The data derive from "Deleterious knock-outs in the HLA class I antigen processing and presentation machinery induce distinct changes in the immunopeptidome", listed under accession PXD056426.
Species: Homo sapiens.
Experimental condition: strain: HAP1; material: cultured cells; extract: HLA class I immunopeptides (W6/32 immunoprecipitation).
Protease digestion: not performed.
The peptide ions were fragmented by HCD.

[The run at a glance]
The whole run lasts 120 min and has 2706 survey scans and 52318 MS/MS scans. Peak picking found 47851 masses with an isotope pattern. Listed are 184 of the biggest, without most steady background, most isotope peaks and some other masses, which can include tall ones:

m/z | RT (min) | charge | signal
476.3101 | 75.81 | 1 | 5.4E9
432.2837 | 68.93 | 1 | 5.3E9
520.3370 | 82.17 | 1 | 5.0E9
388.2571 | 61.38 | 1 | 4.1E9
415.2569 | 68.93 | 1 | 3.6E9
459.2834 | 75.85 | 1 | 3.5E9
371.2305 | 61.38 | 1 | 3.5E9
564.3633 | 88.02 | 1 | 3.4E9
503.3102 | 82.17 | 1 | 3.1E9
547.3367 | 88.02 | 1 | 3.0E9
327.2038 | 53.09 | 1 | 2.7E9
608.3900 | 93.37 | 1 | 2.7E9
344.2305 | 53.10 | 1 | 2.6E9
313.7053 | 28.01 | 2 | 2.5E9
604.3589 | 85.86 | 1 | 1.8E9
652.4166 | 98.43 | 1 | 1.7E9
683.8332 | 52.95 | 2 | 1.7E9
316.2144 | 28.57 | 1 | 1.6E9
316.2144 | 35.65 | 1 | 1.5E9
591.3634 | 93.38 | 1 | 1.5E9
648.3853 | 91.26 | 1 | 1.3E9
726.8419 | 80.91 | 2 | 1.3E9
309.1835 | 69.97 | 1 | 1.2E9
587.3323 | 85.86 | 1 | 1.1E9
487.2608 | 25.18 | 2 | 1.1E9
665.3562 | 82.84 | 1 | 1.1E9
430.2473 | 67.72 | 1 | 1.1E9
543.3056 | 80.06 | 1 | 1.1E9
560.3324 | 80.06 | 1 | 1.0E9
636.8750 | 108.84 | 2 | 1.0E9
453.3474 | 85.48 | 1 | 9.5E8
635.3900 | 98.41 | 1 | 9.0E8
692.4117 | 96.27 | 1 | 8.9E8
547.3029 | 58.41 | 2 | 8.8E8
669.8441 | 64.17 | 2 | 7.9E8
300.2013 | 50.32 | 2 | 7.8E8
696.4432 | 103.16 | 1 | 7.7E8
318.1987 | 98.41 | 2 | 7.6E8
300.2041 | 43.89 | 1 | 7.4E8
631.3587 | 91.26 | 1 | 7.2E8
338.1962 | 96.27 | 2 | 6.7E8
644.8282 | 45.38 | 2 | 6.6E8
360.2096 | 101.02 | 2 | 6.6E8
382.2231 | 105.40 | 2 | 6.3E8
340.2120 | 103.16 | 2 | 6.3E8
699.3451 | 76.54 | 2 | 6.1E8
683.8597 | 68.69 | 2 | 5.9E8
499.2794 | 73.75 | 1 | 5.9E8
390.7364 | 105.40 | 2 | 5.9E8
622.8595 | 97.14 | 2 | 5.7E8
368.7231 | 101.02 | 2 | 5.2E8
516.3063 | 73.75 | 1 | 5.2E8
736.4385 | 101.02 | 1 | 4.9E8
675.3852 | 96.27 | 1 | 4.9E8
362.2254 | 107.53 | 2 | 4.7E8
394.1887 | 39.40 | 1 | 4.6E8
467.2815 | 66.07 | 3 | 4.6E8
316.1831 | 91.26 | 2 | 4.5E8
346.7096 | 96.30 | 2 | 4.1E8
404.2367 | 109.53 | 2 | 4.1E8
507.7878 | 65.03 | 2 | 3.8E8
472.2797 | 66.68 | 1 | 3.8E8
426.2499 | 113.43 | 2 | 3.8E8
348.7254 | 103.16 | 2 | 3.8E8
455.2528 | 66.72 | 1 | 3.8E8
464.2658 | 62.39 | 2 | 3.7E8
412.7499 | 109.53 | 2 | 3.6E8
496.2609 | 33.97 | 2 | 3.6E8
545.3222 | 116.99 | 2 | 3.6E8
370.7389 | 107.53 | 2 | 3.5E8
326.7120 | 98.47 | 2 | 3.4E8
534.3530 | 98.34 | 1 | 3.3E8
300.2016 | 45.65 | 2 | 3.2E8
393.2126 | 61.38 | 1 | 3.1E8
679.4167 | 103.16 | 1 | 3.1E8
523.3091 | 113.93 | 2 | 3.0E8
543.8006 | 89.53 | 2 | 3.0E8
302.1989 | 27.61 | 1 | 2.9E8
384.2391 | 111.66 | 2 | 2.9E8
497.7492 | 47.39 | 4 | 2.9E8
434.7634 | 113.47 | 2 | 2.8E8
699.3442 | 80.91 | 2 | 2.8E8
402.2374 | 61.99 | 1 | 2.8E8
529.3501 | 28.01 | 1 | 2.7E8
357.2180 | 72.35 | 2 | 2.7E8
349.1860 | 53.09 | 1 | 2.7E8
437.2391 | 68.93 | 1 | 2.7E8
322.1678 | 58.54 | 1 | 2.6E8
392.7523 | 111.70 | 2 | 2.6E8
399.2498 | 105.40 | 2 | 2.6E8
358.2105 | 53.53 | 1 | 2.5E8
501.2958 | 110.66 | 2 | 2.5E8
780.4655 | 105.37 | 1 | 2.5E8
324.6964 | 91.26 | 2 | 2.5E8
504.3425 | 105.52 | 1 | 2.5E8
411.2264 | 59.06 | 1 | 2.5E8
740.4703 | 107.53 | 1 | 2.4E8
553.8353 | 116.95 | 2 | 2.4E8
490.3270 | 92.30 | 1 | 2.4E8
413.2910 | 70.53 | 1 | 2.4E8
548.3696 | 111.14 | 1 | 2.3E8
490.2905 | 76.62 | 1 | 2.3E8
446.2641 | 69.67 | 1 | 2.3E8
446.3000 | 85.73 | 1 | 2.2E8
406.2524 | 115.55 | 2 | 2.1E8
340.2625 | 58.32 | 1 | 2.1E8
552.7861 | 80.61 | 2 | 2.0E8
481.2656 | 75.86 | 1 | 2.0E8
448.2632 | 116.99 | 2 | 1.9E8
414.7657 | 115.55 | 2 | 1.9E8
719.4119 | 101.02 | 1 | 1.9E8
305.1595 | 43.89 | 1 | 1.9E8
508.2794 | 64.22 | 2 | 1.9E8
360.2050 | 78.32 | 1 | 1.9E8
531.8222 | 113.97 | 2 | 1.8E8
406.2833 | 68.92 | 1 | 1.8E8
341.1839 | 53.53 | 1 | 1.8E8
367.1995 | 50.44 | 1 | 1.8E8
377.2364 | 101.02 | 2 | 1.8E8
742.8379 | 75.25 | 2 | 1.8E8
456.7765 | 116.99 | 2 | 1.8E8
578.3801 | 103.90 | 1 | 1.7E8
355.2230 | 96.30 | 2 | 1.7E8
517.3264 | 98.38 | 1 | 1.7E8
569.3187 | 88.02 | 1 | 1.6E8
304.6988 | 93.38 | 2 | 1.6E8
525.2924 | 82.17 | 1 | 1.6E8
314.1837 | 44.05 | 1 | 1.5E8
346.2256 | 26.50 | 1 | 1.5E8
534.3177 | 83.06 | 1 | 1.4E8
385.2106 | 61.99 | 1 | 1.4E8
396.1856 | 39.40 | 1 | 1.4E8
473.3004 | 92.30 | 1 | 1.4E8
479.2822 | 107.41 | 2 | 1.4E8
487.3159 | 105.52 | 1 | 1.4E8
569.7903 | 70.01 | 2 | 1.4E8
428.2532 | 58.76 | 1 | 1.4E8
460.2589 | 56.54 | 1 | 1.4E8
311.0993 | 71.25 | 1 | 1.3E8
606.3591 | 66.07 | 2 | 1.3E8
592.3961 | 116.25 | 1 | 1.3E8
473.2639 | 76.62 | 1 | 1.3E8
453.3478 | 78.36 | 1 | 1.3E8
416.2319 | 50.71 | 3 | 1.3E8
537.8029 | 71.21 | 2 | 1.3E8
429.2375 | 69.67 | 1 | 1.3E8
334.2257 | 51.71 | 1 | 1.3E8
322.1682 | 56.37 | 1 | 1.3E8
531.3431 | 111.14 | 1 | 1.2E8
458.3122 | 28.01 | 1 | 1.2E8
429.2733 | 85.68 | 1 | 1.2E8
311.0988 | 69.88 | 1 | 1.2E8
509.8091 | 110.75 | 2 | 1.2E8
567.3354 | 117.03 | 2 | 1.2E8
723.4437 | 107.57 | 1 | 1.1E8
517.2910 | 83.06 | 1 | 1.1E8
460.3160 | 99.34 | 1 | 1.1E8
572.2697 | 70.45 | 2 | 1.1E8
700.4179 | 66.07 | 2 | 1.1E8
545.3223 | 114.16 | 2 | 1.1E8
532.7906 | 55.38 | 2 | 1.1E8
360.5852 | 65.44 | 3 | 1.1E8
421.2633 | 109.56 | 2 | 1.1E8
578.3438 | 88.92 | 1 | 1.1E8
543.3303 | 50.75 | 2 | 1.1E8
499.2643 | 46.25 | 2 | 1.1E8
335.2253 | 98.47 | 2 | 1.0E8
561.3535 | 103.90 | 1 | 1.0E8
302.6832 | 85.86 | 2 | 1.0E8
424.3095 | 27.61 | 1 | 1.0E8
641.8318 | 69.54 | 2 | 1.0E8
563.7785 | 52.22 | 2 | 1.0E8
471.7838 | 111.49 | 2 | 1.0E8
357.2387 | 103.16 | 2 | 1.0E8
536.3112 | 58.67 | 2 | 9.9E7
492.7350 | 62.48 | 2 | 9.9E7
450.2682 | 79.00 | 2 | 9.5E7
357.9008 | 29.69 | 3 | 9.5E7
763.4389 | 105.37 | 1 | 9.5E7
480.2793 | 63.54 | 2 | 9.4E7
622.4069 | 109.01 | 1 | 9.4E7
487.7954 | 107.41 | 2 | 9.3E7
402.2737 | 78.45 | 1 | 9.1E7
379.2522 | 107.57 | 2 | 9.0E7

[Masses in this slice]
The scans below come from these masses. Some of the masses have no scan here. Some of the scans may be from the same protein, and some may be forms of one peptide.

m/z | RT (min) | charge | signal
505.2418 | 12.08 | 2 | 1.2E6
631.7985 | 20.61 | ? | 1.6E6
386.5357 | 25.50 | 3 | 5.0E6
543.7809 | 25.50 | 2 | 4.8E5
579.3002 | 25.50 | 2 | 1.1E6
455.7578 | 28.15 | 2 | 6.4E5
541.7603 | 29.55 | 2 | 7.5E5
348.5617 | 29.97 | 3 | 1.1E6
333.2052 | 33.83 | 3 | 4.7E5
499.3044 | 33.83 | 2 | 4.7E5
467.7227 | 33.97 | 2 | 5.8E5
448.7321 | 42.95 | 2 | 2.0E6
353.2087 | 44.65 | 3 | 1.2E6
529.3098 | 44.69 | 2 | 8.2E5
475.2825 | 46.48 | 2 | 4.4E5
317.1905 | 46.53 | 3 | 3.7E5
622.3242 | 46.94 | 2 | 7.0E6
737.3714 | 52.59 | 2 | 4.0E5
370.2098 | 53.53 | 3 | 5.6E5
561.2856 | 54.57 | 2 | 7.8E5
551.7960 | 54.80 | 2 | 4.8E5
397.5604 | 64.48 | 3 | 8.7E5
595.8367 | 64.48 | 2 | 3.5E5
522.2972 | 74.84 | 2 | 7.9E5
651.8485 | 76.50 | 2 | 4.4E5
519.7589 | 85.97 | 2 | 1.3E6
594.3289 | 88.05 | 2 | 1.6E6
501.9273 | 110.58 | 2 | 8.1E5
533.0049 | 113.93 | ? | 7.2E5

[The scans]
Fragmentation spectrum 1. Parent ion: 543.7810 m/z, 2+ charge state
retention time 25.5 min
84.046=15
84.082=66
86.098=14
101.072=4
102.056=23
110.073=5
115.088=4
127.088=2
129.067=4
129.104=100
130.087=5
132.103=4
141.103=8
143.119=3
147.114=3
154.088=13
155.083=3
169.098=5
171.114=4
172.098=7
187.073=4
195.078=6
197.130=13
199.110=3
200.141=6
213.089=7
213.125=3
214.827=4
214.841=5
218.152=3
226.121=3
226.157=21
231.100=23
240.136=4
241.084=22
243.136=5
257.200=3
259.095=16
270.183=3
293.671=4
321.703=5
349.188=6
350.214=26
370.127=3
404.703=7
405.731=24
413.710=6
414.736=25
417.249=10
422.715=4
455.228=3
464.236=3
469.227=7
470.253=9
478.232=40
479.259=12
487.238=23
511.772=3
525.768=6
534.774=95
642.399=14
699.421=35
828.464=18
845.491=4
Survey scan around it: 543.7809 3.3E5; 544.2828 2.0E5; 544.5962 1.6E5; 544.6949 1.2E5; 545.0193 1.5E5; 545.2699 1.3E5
Peptide call: EEEGPKREL
Estimated probability: 99%
Peak assignments: 84.046 (imm(E-H2O)) | 84.082 (imm(K-NH3)) | 86.098 (imm(L/I)) | 102.056 (a1) | 127.088 (internal GP-CO) | 132.103 (y1) | 155.083 (internal GP) | 187.073 (internal EG) | 226.157 (internal PK) | 231.100 (a2) | 241.084 (b2-H2O) | 243.136 (y2-H2O) | 259.095 (b2) | 321.703 (y5++) | 350.214 (y6++) | 370.127 (b3-H2O) | 404.703 (b7-H2O++) | 405.731 (y7-H2O++) | 413.710 (b7++) | 414.736 (y7++) | 417.249 (y3) | 469.227 (b8-H2O++) | 470.253 (y8-H2O++) | 478.232 (b8++) | 479.259 (y8++) | 534.774 (precursor-H2O++) | 642.399 (y5) | 699.421 (y6) | 828.464 (y7)

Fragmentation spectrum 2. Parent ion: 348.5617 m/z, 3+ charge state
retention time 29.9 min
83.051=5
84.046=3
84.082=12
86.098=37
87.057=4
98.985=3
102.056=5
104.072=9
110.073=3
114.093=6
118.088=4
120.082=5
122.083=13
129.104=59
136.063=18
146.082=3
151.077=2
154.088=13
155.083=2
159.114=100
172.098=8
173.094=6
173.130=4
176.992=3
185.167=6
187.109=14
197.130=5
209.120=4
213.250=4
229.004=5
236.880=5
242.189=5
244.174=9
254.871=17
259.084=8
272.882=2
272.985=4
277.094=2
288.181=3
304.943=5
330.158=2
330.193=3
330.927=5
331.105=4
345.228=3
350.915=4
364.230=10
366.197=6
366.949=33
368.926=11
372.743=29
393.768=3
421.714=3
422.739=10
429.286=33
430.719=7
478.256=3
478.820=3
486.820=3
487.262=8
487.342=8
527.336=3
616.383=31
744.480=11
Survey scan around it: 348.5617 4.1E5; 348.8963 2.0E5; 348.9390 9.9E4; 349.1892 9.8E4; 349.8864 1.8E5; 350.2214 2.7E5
Peptide call: SVIKELRKA
Estimated probability: 99%
Peak assignments: 84.046 (imm(E-H2O)) | 84.082 (imm(K-NH3)) | 86.098 (imm(L/I)) | 102.056 (imm(E)) | 159.114 (a2) | 187.109 (b2) | 242.189 (internal IK) | 244.174 (y4++) | 364.230 (y6-NH3++) | 372.743 (y6++) | 429.286 (y7++) | 478.820 (y8++) | 487.342 (y4) | 527.336 (internal KELR) | 616.383 (y5) | 744.480 (y6)

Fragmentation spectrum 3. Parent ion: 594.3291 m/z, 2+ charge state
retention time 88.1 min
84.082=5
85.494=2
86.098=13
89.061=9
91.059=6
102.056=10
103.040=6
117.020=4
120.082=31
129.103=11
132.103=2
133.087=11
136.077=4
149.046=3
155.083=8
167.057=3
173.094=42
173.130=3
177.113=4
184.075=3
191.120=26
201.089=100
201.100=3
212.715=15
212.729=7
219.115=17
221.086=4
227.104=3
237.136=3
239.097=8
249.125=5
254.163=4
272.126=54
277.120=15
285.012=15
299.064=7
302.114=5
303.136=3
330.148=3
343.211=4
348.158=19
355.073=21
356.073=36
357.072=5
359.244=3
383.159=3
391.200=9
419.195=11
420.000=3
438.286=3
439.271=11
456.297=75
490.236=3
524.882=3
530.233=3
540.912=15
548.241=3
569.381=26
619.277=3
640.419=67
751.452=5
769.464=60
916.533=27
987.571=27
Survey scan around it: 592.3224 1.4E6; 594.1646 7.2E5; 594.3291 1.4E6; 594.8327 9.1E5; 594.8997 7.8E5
Peptide call: AEAFEAIPRAL
Estimated probability: 99%
Peak assignments: 86.098 (imm(L/I)) | 102.056 (imm(E)) | 120.082 (imm(F)) | 132.103 (y1) | 173.094 (a2) | 191.120 (internal AF-CO) | 201.089 (b2) | 219.115 (internal AF) | 249.125 (internal FE-CO) | 254.163 (internal PR) | 272.126 (b3) | 277.120 (internal FE) | 330.148 (internal EAF-H2O) | 348.158 (internal EAF) | 359.244 (y3) | 391.200 (a4) | 419.195 (b4) | 438.286 (y4-H2O) | 439.271 (y4-NH3) | 456.297 (y4) | 530.233 (b5-H2O) | 548.241 (b5) | 569.381 (y5) | 619.277 (b6) | 640.419 (y6) | 751.452 (y7-H2O) | 769.464 (y7) | 916.533 (y8) | 987.571 (y9)

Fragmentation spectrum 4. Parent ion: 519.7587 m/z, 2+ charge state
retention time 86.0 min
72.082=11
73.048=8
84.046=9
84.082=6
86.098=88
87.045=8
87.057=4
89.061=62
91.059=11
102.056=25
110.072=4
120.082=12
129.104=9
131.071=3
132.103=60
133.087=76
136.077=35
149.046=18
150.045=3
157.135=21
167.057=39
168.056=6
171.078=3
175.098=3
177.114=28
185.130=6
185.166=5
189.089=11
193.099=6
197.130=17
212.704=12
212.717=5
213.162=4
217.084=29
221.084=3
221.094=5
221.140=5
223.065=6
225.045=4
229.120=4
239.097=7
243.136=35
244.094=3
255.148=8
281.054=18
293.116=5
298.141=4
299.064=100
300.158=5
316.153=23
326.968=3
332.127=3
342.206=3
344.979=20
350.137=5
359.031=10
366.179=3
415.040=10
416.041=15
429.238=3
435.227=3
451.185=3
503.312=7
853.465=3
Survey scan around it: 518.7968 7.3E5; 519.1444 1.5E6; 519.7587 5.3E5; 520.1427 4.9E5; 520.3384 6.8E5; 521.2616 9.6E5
Peptide call: SEVIEGYEI
Estimated probability: 98%
Peak assignments: 72.082 (imm(V)) | 84.046 (imm(E-H2O)) | 86.098 (imm(L/I)) | 102.056 (imm(E)) | 132.103 (y1) | 136.077 (imm(Y)) | 189.089 (a2) | 217.084 (b2) | 243.136 (y2-H2O) | 298.141 (b3-H2O) | 300.158 (internal IEG) | 316.153 (b3) | 332.127 (internal EGY-H2O) | 342.206 (internal EVI) | 350.137 (internal EGY) | 429.238 (b4)

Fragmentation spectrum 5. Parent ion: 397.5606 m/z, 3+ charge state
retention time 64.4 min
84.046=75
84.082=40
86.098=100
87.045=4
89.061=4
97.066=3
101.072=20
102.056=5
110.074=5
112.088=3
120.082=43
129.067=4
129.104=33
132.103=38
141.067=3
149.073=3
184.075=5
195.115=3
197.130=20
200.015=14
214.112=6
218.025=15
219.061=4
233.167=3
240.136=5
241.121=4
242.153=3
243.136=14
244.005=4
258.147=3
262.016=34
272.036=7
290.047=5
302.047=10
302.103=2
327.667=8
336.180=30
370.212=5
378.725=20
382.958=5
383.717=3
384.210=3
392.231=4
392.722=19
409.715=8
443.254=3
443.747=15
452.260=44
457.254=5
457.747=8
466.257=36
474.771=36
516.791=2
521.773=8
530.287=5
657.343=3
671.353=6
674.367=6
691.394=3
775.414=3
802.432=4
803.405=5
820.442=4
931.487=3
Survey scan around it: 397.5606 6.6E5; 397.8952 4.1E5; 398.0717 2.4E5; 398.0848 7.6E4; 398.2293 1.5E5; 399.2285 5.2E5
Peptide call: KEQERIFQL
Estimated probability: 99%
Peak assignments: 84.046 (imm(E-H2O)) | 84.082 (imm(K-NH3)) | 86.098 (imm(L/I)) | 101.072 (imm(Q)) | 102.056 (imm(E)) | 112.088 (imm(R-NH3)) | 120.082 (imm(F)) | 132.103 (y1) | 240.136 (b2-H2O) | 241.121 (b2-NH3) | 242.153 (y2-H2O) | 243.136 (y2-NH3) | 258.147 (b2) | 327.667 (b5-NH3++) | 336.180 (b5++) | 383.717 (b6-H2O++) | 384.210 (b6-NH3++) | 392.722 (b6++) | 457.254 (b7-H2O++) | 457.747 (b7-NH3++) | 466.257 (b7++) | 521.773 (b8-NH3++) | 530.287 (b8++) | 671.353 (b5)

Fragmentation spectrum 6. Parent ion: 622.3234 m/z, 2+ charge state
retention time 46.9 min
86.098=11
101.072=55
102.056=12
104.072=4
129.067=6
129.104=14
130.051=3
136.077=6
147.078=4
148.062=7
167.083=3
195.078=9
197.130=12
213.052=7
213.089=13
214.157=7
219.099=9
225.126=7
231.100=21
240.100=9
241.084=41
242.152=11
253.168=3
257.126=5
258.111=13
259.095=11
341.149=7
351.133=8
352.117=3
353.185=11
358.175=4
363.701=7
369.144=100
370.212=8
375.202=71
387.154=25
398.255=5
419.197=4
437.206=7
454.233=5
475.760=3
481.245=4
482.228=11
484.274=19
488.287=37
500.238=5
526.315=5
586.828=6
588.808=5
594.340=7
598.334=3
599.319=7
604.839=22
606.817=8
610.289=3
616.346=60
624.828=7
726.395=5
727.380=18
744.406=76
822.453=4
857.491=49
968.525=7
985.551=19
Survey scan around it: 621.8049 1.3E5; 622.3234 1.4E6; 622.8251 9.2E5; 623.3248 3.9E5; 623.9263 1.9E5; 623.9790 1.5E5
Peptide call: EEQLQQIRAE
Estimated probability: 99%
Peak assignments: 86.098 (imm(L/I)) | 101.072 (imm(Q)) | 102.056 (a1) | 130.051 (y1-H2O) | 148.062 (y1) | 214.157 (internal QL-CO) | 219.099 (y2) | 231.100 (a2) | 240.100 (internal EQ-H2O) | 241.084 (b2-H2O) | 242.152 (internal QL) | 257.126 (internal QQ) | 258.111 (internal EQ) | 259.095 (b2) | 358.175 (y3-NH3) | 363.701 (y6-H2O++) | 369.144 (b3-H2O) | 370.212 (internal QLQ) | 375.202 (y3) | 387.154 (b3) | 398.255 (internal QIR) | 482.228 (b4-H2O) | 484.274 (y8-H2O++) | 488.287 (y4) | 500.238 (b4) | 526.315 (internal QQIR) | 598.334 (y5-H2O) | 599.319 (y5-NH3) | 610.289 (b5-H2O) | 616.346 (y5) | 726.395 (y6-H2O) | 727.380 (y6-NH3) | 744.406 (y6) | 857.491 (y7) | 968.525 (y8-NH3) | 985.551 (y8)

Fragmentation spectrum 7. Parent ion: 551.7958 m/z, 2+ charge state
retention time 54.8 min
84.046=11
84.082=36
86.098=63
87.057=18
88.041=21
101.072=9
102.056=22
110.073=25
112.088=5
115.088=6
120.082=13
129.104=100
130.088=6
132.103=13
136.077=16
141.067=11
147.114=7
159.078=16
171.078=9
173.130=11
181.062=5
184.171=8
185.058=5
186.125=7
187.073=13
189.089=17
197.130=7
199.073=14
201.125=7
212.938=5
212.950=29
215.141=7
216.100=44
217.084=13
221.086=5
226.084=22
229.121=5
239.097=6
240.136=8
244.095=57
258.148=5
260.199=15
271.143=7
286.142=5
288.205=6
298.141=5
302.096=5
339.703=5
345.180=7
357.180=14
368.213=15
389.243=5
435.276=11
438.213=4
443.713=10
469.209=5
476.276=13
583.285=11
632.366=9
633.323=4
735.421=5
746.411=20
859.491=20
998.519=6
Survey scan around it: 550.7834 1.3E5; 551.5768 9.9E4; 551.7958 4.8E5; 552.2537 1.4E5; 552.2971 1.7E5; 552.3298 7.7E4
Peptide call: NEINGVSEKL
Estimated probability: 99%
Peak assignments: 84.046 (imm(E-H2O)) | 84.082 (imm(K-NH3)) | 86.098 (imm(L/I)) | 87.057 (a1) | 102.056 (imm(E)) | 132.103 (y1) | 216.100 (a2) | 226.084 (b2-H2O) | 244.095 (b2) | 260.199 (y2) | 271.143 (internal NGV) | 345.180 (internal SEK) | 357.180 (b3) | 389.243 (y3) | 476.276 (y4) | 632.366 (y6) | 746.411 (y7) | 859.491 (y8)

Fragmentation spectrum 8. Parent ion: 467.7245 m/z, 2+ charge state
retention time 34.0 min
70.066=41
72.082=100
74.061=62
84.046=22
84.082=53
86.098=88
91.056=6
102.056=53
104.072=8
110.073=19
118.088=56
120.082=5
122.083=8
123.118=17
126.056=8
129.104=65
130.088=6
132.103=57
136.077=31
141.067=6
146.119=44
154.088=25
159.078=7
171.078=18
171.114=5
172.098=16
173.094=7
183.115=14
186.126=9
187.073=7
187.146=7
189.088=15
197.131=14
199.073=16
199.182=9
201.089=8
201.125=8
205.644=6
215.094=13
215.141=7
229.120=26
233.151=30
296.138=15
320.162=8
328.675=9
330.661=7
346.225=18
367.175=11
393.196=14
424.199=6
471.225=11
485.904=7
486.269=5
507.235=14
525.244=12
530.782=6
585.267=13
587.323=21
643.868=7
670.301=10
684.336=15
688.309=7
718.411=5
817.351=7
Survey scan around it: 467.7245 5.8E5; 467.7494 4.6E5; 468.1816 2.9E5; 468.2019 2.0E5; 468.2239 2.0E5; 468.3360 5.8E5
Peptide call: SAHAGTYEV
Estimated probability: 90%
Peak assignments: 72.082 (imm(V)) | 74.061 (imm(T)) | 84.046 (imm(E-H2O)) | 102.056 (imm(E)) | 110.073 (imm(H)) | 118.088 (y1) | 136.077 (imm(Y)) | 141.067 (b2-H2O) | 159.078 (b2) | 229.120 (y2-H2O) | 296.138 (b3) | 367.175 (b4) | 424.199 (b5) | 507.235 (b6-H2O) | 525.244 (b6) | 670.301 (b7-H2O) | 688.309 (b7) | 817.351 (b8)

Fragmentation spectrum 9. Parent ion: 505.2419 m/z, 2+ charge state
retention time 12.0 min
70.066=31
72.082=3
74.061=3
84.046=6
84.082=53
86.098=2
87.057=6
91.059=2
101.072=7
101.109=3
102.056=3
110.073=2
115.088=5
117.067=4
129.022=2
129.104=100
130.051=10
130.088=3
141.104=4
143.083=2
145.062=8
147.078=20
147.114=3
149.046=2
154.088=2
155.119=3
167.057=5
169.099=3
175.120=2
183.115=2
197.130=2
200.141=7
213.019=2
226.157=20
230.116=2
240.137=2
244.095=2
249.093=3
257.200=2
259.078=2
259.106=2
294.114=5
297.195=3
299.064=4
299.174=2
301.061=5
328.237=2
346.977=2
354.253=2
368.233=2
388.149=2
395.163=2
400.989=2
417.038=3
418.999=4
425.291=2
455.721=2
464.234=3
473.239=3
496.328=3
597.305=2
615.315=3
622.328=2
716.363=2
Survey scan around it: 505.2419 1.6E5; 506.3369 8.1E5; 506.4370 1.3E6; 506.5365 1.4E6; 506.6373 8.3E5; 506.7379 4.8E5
Peptide call: SGNEKVTM(ox)Q
Estimated probability: 99%
Peak assignments: 72.082 (imm(V)) | 74.061 (imm(T)) | 84.046 (imm(E-H2O)) | 84.082 (imm(K-NH3)) | 87.057 (imm(N)) | 101.072 (imm(Q)) | 101.109 (imm(K)) | 102.056 (imm(E)) | 117.067 (a2) | 130.051 (y1-NH3) | 145.062 (b2) | 147.078 (y1) | 230.116 (y2-CH4SO) | 259.106 (b3) | 294.114 (y2) | 388.149 (b4) | 395.163 (y3) | 473.239 (precursor-CH4SO++) | 597.305 (b6-H2O) | 615.315 (b6) | 622.328 (y5) | 716.363 (b7)

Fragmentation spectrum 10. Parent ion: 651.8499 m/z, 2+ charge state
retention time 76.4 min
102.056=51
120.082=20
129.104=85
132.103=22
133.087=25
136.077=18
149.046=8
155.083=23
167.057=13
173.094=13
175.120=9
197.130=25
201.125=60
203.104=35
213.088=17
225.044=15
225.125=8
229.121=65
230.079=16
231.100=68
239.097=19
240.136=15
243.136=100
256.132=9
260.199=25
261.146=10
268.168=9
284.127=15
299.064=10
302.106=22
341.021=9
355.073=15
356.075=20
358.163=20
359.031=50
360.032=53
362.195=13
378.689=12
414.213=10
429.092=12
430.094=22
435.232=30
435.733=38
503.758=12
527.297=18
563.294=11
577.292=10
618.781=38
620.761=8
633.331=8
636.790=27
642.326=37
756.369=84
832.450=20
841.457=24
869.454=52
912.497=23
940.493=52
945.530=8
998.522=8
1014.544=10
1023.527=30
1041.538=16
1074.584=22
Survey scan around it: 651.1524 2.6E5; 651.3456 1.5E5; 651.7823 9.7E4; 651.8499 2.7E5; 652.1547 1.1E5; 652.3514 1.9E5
Peptide call: VEELNSEIEKL
Estimated probability: 99%
Peak assignments: 102.056 (imm(E)) | 132.103 (y1) | 201.125 (a2) | 229.121 (b2) | 260.199 (y2) | 358.163 (b3) | 577.292 (b10-H2O++) | 832.450 (y7) | 945.530 (y8) | 1074.584 (y9)

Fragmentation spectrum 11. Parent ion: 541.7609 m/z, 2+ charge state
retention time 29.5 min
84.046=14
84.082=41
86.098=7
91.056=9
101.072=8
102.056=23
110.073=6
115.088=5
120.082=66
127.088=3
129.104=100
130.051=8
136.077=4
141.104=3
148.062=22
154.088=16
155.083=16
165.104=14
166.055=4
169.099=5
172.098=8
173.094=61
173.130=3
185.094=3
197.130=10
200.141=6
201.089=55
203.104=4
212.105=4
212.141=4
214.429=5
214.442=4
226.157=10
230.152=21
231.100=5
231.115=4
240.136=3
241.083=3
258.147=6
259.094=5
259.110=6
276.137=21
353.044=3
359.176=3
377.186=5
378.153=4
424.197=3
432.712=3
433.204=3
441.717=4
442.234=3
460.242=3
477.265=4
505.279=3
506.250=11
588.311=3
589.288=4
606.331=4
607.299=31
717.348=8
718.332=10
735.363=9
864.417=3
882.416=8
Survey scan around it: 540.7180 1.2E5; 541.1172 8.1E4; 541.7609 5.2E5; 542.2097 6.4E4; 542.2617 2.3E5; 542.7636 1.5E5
Peptide call: AEFQTKTEE
Estimated probability: 99%
Peak assignments: 84.046 (imm(E-H2O)) | 84.082 (imm(K-NH3)) | 101.072 (imm(Q)) | 102.056 (imm(E)) | 120.082 (imm(F)) | 130.051 (y1-H2O) | 148.062 (y1) | 173.094 (a2) | 201.089 (b2) | 203.104 (internal TE-CO) | 212.141 (internal TK-H2O) | 230.152 (internal TK) | 231.100 (internal TE) | 259.094 (y2-H2O) | 276.137 (internal FQ) | 359.176 (y6-H2O++) | 377.186 (internal FQT) | 378.153 (y3) | 432.712 (y7-H2O++) | 433.204 (y7-NH3++) | 441.717 (y7++) | 460.242 (internal TKTE) | 505.279 (internal FQTK) | 506.250 (y4) | 589.288 (y5-H2O) | 607.299 (y5) | 717.348 (y6-H2O) | 718.332 (y6-NH3) | 735.363 (y6) | 864.417 (y7-H2O)

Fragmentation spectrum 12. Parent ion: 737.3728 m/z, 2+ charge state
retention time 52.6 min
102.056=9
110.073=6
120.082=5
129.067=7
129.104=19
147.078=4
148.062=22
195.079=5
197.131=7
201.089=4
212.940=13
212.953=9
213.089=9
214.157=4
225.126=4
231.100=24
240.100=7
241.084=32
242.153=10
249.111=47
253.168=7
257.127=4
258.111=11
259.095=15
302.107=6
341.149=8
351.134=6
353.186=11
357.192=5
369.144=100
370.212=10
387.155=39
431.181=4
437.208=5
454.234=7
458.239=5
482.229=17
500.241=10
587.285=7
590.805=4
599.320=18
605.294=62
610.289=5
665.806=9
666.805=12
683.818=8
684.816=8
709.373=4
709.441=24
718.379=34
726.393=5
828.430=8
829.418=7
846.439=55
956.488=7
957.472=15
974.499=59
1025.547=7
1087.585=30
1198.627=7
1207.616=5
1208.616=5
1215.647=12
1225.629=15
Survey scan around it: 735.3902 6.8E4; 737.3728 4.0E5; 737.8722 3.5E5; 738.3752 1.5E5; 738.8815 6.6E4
Compared with scan 6, the neutral mass is about 230.10 Da heavier. Recurring here: scan 6's b2, b3, b4 and y1. Shifted by that mass: scan 6's y3 to 605.294 (y5 here), y4 to 718.379 (y6 here), y5 to 846.439 (y7 here), y6 to 974.499 (y8 here), y7 to 1087.585 (y9 here).
Peptide call: EEQLQQIRAETE
Estimated probability: 99%
Peak assignments: 102.056 (a1) | 148.062 (y1) | 201.089 (internal AE) | 214.157 (internal QL-CO) | 231.100 (a2) | 240.100 (internal EQ-H2O) | 241.084 (b2-H2O) | 242.153 (internal QL) | 249.111 (y2) | 257.127 (internal QQ) | 258.111 (internal EQ) | 259.095 (b2) | 357.192 (internal RAE) | 369.144 (b3-H2O) | 370.212 (internal QLQ) | 387.155 (b3) | 431.181 (y4-H2O) | 458.239 (internal RAET) | 482.229 (b4-H2O) | 500.241 (b4) | 587.285 (y5-H2O) | 599.320 (y10-H2O++) | 605.294 (y5) | 610.289 (b5-H2O) | 718.379 (y6) | 828.430 (y7-H2O) | 829.418 (y7-NH3) | 846.439 (y7) | 956.488 (y8-H2O) | 957.472 (y8-NH3) | 974.499 (y8) | 1025.547 (b8) | 1087.585 (y9) | 1198.627 (y10-NH3) | 1207.616 (b10-H2O) | 1208.616 (b10-H2O 13C) | 1215.647 (y10) | 1225.629 (b10)

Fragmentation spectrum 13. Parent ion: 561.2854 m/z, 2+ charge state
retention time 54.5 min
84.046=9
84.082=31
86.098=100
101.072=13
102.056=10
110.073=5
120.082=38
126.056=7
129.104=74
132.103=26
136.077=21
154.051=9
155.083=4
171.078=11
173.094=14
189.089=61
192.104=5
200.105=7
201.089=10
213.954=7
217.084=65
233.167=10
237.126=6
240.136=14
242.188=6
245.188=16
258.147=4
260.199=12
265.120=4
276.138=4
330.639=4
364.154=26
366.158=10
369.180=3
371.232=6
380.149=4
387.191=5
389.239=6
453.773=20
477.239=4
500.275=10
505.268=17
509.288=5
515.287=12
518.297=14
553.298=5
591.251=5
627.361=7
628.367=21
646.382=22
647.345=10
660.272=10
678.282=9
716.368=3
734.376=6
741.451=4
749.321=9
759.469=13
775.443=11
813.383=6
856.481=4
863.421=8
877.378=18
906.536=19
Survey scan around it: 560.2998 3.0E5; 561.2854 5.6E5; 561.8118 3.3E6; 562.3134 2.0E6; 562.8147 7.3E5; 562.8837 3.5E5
Peptide call: KM(ox)DEASAQLL
Estimated probability: 99%
Peak assignments: 84.046 (imm(E-H2O)) | 84.082 (imm(K-NH3)) | 86.098 (imm(L/I)) | 101.072 (imm(Q)) | 102.056 (imm(E)) | 132.103 (y1) | 245.188 (y2) | 276.138 (b2) | 330.639 (b6-H2O++) | 366.158 (b7-H2O++) | 591.251 (b5) | 660.272 (b6-H2O) | 678.282 (b6) | 749.321 (b7) | 813.383 (b8-CH4SO) | 877.378 (b8)

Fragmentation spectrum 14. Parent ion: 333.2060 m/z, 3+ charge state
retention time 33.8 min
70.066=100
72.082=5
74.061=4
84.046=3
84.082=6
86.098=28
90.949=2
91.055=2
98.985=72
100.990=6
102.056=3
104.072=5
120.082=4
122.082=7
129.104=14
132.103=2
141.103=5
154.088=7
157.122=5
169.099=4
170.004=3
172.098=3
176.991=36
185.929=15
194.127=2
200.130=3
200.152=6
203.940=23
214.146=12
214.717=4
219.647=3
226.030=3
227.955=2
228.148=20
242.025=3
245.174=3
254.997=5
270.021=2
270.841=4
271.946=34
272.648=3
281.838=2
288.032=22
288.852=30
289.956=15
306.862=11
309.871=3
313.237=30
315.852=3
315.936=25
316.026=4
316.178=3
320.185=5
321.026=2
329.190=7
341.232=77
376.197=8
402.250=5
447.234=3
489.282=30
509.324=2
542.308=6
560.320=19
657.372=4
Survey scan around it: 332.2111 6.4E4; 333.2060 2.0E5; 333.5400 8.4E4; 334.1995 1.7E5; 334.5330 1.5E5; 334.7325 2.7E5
Peptide call: RAIPASNRL
Estimated probability: 99%
Peak assignments: 70.066 (imm(P)) | 86.098 (imm(L/I)) | 132.103 (y1) | 141.103 (internal PA-CO) | 169.099 (internal PA) | 200.152 (a2) | 219.647 (b4++) | 228.148 (b2) | 313.237 (a3) | 320.185 (y6-H2O++) | 329.190 (y6++) | 341.232 (b3) | 402.250 (y3) | 489.282 (y4) | 509.324 (b5) | 542.308 (y5-H2O) | 560.320 (y5) | 657.372 (y6)

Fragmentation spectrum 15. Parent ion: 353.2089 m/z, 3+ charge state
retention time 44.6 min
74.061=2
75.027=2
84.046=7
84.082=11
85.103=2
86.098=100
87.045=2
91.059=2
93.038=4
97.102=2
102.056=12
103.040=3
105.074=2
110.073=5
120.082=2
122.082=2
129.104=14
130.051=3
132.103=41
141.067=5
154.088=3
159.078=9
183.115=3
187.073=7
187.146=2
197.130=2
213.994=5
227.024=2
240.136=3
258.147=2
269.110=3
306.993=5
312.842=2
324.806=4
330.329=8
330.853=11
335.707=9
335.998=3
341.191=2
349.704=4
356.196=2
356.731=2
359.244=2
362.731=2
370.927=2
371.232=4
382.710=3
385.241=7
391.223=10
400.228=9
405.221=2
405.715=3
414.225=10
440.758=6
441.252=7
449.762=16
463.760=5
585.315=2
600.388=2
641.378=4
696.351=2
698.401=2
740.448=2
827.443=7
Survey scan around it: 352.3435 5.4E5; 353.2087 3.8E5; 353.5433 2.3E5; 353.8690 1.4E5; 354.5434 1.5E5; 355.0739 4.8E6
Peptide call: GEKRNLEVL
Estimated probability: 99%
Peak assignments: 84.046 (imm(E-H2O)) | 84.082 (imm(K-NH3)) | 86.098 (imm(L/I)) | 102.056 (imm(E)) | 132.103 (y1) | 159.078 (a2) | 187.073 (b2) | 240.136 (internal EK-H2O) | 258.147 (internal EK) | 341.191 (b6-NH3++) | 349.704 (b6++) | 405.221 (b7-H2O++) | 405.715 (b7-NH3++) | 414.225 (b7++) | 463.760 (b8++) | 585.315 (b5) | 698.401 (b6) | 827.443 (b7)

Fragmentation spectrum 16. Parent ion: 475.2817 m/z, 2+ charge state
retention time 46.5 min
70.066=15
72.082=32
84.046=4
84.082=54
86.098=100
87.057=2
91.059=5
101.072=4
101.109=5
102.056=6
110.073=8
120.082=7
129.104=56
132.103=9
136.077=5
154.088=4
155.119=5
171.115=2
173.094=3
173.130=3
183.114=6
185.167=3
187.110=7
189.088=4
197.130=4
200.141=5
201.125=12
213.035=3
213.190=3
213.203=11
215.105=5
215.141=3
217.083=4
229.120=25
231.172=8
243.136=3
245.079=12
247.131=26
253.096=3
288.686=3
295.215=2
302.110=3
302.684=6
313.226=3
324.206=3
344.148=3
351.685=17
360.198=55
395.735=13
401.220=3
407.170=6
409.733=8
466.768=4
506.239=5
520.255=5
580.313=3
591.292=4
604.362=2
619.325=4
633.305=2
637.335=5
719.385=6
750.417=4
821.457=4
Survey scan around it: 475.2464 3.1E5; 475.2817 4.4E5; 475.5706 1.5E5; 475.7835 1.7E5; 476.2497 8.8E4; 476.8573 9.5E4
Peptide call: KAIGPHDVL
Estimated probability: 99%
Peak assignments: 70.066 (imm(P)) | 72.082 (imm(V)) | 84.082 (imm(K-NH3)) | 86.098 (imm(L/I)) | 101.109 (a1) | 110.073 (imm(H)) | 132.103 (y1) | 171.115 (internal IG) | 183.114 (b2-NH3) | 187.110 (internal DV-CO) | 200.141 (b2) | 215.105 (internal DV) | 231.172 (y2) | 253.096 (internal HD) | 295.215 (b3-H2O) | 302.684 (b6++) | 313.226 (b3) | 351.685 (b7-NH3++) | 360.198 (b7++) | 401.220 (b8-NH3++) | 407.170 (internal GPHD) | 409.733 (b8++) | 466.768 (precursor-NH3++) | 580.313 (y5) | 604.362 (b6) | 619.325 (y6-H2O) | 637.335 (y6) | 719.385 (b7) | 750.417 (y7) | 821.457 (y8)

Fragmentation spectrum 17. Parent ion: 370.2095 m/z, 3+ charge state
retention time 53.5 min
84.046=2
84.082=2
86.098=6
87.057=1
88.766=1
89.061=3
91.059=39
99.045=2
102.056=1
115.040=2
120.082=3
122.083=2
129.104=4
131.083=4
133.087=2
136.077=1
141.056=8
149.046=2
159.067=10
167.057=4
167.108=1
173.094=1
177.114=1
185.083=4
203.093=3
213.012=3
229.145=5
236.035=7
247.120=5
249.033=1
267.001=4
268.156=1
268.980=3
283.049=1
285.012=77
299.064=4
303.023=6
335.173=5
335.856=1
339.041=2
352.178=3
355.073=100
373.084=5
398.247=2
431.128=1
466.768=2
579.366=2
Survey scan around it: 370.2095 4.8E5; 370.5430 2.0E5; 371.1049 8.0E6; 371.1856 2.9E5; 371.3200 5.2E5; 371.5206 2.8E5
Peptide call: SAEELYKRL
Estimated probability: 60%
Next best: TIHENLTAIP - 10%
Peak assignments for the first candidate: 84.046 (imm(E-H2O)) | 84.082 (imm(K-NH3)) | 86.098 (imm(L/I)) | 102.056 (imm(E)) | 131.083 (a2) | 136.077 (imm(Y)) | 466.768 (y7-H2O++) | 579.366 (y4)

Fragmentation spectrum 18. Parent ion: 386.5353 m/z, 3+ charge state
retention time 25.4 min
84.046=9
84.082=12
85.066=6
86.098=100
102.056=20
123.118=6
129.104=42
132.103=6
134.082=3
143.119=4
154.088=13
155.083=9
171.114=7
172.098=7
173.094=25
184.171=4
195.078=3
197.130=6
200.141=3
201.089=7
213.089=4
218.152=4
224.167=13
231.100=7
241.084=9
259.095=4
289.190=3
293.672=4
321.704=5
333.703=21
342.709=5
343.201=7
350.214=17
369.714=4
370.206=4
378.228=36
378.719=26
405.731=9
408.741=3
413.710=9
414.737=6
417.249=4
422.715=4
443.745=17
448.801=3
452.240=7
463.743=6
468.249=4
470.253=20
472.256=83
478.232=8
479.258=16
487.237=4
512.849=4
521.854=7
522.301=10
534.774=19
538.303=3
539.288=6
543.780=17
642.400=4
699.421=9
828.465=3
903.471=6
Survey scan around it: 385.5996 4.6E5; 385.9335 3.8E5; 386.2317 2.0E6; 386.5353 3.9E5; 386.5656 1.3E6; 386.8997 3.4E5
Against scan 1, this peptide measures about 71.04 Da heavier. Recurring here: scan 1's y3, y5, y5++, y6, y6++, y7, y7++ and y8++.
Peptide call: AEEEGPKREL
Estimated probability: 99%
Peak assignments: 84.046 (imm(E-H2O)) | 84.082 (imm(K-NH3)) | 86.098 (imm(L/I)) | 102.056 (imm(E)) | 132.103 (y1) | 173.094 (a2) | 201.089 (b2) | 321.704 (y5++) | 350.214 (y6++) | 405.731 (y7-H2O++) | 414.737 (y7++) | 417.249 (y3) | 470.253 (y8-H2O++) | 479.258 (y8++) | 534.774 (y9-H2O++) | 543.780 (y9++) | 642.400 (y5) | 699.421 (y6) | 828.465 (y7)

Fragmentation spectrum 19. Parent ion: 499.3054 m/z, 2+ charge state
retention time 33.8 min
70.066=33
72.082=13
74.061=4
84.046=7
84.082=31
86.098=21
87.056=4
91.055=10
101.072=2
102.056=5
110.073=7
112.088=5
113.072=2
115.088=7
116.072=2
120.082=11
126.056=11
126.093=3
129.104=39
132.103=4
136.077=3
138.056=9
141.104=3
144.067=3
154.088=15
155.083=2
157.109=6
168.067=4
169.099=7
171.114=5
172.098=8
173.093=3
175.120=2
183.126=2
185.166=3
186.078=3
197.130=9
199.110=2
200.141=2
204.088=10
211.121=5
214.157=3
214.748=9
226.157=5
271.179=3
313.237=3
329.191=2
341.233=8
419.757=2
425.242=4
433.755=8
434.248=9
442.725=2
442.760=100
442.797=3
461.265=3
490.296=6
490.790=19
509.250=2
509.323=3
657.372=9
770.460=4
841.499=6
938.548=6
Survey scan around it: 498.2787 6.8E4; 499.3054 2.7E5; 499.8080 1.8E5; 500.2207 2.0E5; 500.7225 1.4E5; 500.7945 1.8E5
Same neutral mass as scan 14, at another charge and at about the same time. Recurring here: that scan's b3, b5, y1, y6 and y6++.
Peptide call: RAIPASNRL
Estimated probability: 99%
Peak assignments: 70.066 (imm(P)) | 86.098 (imm(L/I)) | 87.056 (imm(N)) | 112.088 (imm(R-NH3)) | 132.103 (y1) | 211.121 (b2-NH3) | 271.179 (y2-NH3) | 313.237 (a3) | 329.191 (y6++) | 341.233 (b3) | 425.242 (b8-NH3++) | 433.755 (b8++) | 490.296 (precursor-H2O++) | 490.790 (precursor-NH3++) | 509.323 (b5) | 657.372 (y6) | 770.460 (y7) | 841.499 (y8)

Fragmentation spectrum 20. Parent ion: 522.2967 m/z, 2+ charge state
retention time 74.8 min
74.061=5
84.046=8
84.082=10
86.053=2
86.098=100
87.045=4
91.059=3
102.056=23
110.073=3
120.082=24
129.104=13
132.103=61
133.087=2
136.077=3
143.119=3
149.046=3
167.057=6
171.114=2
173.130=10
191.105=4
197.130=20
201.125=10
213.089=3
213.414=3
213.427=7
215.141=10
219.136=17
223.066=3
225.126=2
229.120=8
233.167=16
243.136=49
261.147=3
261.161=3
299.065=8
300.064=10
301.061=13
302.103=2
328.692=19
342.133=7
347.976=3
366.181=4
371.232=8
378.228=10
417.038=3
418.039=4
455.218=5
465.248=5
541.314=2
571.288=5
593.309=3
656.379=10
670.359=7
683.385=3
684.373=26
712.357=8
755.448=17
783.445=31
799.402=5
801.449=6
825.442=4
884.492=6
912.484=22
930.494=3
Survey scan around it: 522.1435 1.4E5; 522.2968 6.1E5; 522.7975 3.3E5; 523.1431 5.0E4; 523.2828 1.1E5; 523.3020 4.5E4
Peptide call: KADQQLVEI
Estimated probability: 45%
Next best: LEDRGIVEL - 30%
Peak assignments for the first candidate: 84.046 (imm(E-H2O)) | 84.082 (imm(K-NH3)) | 86.098 (imm(L/I)) | 102.056 (imm(E)) | 132.103 (y1) | 201.125 (internal VE-CO) | 229.120 (internal VE) | 243.136 (y2-H2O) | 261.147 (y2) | 571.288 (b5) | 656.379 (a6) | 684.373 (b6) | 755.448 (a7) | 783.445 (b7) | 884.492 (a8) | 912.484 (b8)

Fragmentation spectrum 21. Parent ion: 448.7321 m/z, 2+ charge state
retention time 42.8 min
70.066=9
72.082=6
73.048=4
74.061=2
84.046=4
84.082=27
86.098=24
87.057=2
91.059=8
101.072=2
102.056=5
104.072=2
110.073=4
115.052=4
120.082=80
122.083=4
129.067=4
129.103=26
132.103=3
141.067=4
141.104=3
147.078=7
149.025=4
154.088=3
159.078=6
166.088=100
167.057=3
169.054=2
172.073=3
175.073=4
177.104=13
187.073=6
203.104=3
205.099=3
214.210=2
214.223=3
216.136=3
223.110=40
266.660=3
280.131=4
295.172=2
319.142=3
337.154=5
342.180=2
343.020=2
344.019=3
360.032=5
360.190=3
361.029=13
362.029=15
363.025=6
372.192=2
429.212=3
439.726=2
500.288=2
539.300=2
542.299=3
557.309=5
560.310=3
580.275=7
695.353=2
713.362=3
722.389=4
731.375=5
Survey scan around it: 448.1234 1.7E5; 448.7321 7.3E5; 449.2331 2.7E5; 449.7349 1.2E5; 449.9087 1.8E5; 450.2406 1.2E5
Peptide call: SSKGSLGGGF
Estimated probability: 99%
Peak assignments: 84.082 (imm(K-NH3)) | 86.098 (imm(L/I)) | 87.057 (internal GG-CO) | 115.052 (internal GG) | 120.082 (imm(F)) | 147.078 (a2) | 166.088 (y1) | 172.073 (internal GGG) | 175.073 (b2) | 205.099 (y2-H2O) | 216.136 (internal SK) | 223.110 (y2) | 280.131 (y3) | 319.142 (y4-H2O) | 337.154 (y4) | 342.180 (b4-H2O) | 360.190 (b4) | 429.212 (b5-H2O) | 439.726 (precursor-H2O++) | 542.299 (b6-H2O) | 560.310 (b6) | 713.362 (b9-H2O) | 722.389 (y8) | 731.375 (b9)

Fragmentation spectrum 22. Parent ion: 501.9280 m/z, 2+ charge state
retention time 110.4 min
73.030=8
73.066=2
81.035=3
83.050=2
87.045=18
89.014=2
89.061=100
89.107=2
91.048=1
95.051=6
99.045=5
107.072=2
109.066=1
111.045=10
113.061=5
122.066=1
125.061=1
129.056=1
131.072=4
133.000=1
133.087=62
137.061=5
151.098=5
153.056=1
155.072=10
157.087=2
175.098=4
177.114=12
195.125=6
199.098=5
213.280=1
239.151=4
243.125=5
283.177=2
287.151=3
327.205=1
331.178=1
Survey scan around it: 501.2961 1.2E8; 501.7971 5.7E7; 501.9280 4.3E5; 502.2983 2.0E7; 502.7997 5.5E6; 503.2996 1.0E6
Peptide call: unassigned

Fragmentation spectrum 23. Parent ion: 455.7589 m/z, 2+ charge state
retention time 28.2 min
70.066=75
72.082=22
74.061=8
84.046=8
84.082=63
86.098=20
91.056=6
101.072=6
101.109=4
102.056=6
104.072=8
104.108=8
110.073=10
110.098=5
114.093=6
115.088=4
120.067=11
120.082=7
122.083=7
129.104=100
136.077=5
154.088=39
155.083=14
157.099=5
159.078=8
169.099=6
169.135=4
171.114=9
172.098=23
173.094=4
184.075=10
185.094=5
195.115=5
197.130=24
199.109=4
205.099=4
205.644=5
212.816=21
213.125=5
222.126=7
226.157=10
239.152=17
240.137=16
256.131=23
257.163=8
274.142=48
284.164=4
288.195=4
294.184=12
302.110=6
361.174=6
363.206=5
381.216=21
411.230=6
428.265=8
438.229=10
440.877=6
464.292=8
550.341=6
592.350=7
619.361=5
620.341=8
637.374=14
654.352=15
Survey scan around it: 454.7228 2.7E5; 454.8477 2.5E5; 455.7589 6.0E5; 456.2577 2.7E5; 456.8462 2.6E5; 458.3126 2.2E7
Peptide call: KQPPVSPGT
Estimated probability: 90%
Peak assignments: 70.066 (imm(P)) | 72.082 (imm(V)) | 74.061 (imm(T)) | 84.046 (imm(Q-NH3)) | 84.082 (imm(K-NH3)) | 101.072 (imm(Q)) | 101.109 (a1) | 102.056 (y1-H2O) | 120.067 (y1) | 159.078 (y2-H2O) | 239.152 (b2-H2O) | 240.137 (b2-NH3) | 256.131 (y3-H2O) | 257.163 (b2) | 274.142 (y3) | 284.164 (internal PVS) | 294.184 (internal PPV) | 361.174 (y4) | 381.216 (internal PPVS) | 550.341 (b5) | 619.361 (b6-H2O) | 620.341 (b6-NH3) | 637.374 (b6) | 654.352 (y7)

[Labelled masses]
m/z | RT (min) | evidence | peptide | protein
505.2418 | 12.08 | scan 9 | SGNEKVTM(ox)Q | KRT10 (or a close relative), a contaminant
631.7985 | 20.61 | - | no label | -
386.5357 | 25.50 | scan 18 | AEEEGPKREL | TCF25
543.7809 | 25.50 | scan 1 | EEEGPKREL | TCF25
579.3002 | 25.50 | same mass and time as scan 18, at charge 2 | AEEEGPKREL | TCF25
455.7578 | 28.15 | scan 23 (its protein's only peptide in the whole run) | KQPPVSPGT | HMGA1 (rests on one peptide)
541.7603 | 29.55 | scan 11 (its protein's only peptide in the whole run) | AEFQTKTEE | SF3B2 (rests on one peptide)
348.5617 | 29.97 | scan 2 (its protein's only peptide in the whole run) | SVIKELRKA | MZT1 (rests on one peptide)
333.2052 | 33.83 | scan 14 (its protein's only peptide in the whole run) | RAIPASNRL | ERCC6L (rests on one peptide)
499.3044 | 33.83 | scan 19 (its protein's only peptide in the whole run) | RAIPASNRL | ERCC6L (rests on one peptide)
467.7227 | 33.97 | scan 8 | SAHAGTYEV | SSR4
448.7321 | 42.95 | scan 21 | SSKGSLGGGF | KRT10 (or a close relative), a contaminant
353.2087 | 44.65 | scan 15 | GEKRNLEVL | INTS1
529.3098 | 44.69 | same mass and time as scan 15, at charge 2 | GEKRNLEVL | INTS1
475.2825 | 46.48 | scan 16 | KAIGPHDVL | SF3B1
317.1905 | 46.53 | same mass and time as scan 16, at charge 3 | KAIGPHDVL | SF3B1
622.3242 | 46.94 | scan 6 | EEQLQQIRAE | KRT10 (or a close relative), a contaminant
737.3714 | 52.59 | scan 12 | EEQLQQIRAETE | KRT10 (or a close relative), a contaminant
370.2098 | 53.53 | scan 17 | SAEELYKRL (uncertain) | EIF4G3, if the peptide is right
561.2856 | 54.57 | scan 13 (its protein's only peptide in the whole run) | KM(ox)DEASAQLL | MANSC1 (rests on one peptide)
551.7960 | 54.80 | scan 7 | NEINGVSEKL | EIF4G3
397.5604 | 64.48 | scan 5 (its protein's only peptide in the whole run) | KEQERIFQL | FGFR1OP2 (rests on one peptide)
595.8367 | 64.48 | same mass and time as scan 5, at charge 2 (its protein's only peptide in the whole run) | KEQERIFQL | FGFR1OP2 (rests on one peptide)
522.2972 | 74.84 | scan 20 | KADQQLVEI (only a guess) | -
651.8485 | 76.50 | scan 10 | VEELNSEIEKL | CDK5RAP2
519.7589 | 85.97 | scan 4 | SEVIEGYEI | CCT8
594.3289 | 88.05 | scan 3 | AEAFEAIPRAL | CCT8
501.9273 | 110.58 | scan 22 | no label | -
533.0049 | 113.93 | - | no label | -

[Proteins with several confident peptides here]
- Scans 1 and 18: 2 peptides of Ribosome quality control complex subunit TCF25 (TCF25, Q9BQ70). These scans cover residues 34-43 of its 676 residues.
- Scans 3 and 4: 2 peptides of T-complex protein 1 subunit theta (CCT8, P50990). These scans cover residues 126-134 and 442-452 of its 548 residues.
- Scans 6, 9, 12 and 21: 4 peptides of Keratin, type I cytoskeletal 10 (KRT10, P13645), a common contaminant. These scans cover residues 38-47, 143-151 and 415-426 of its 584 residues. 1 of the peptides could also come from a close relative.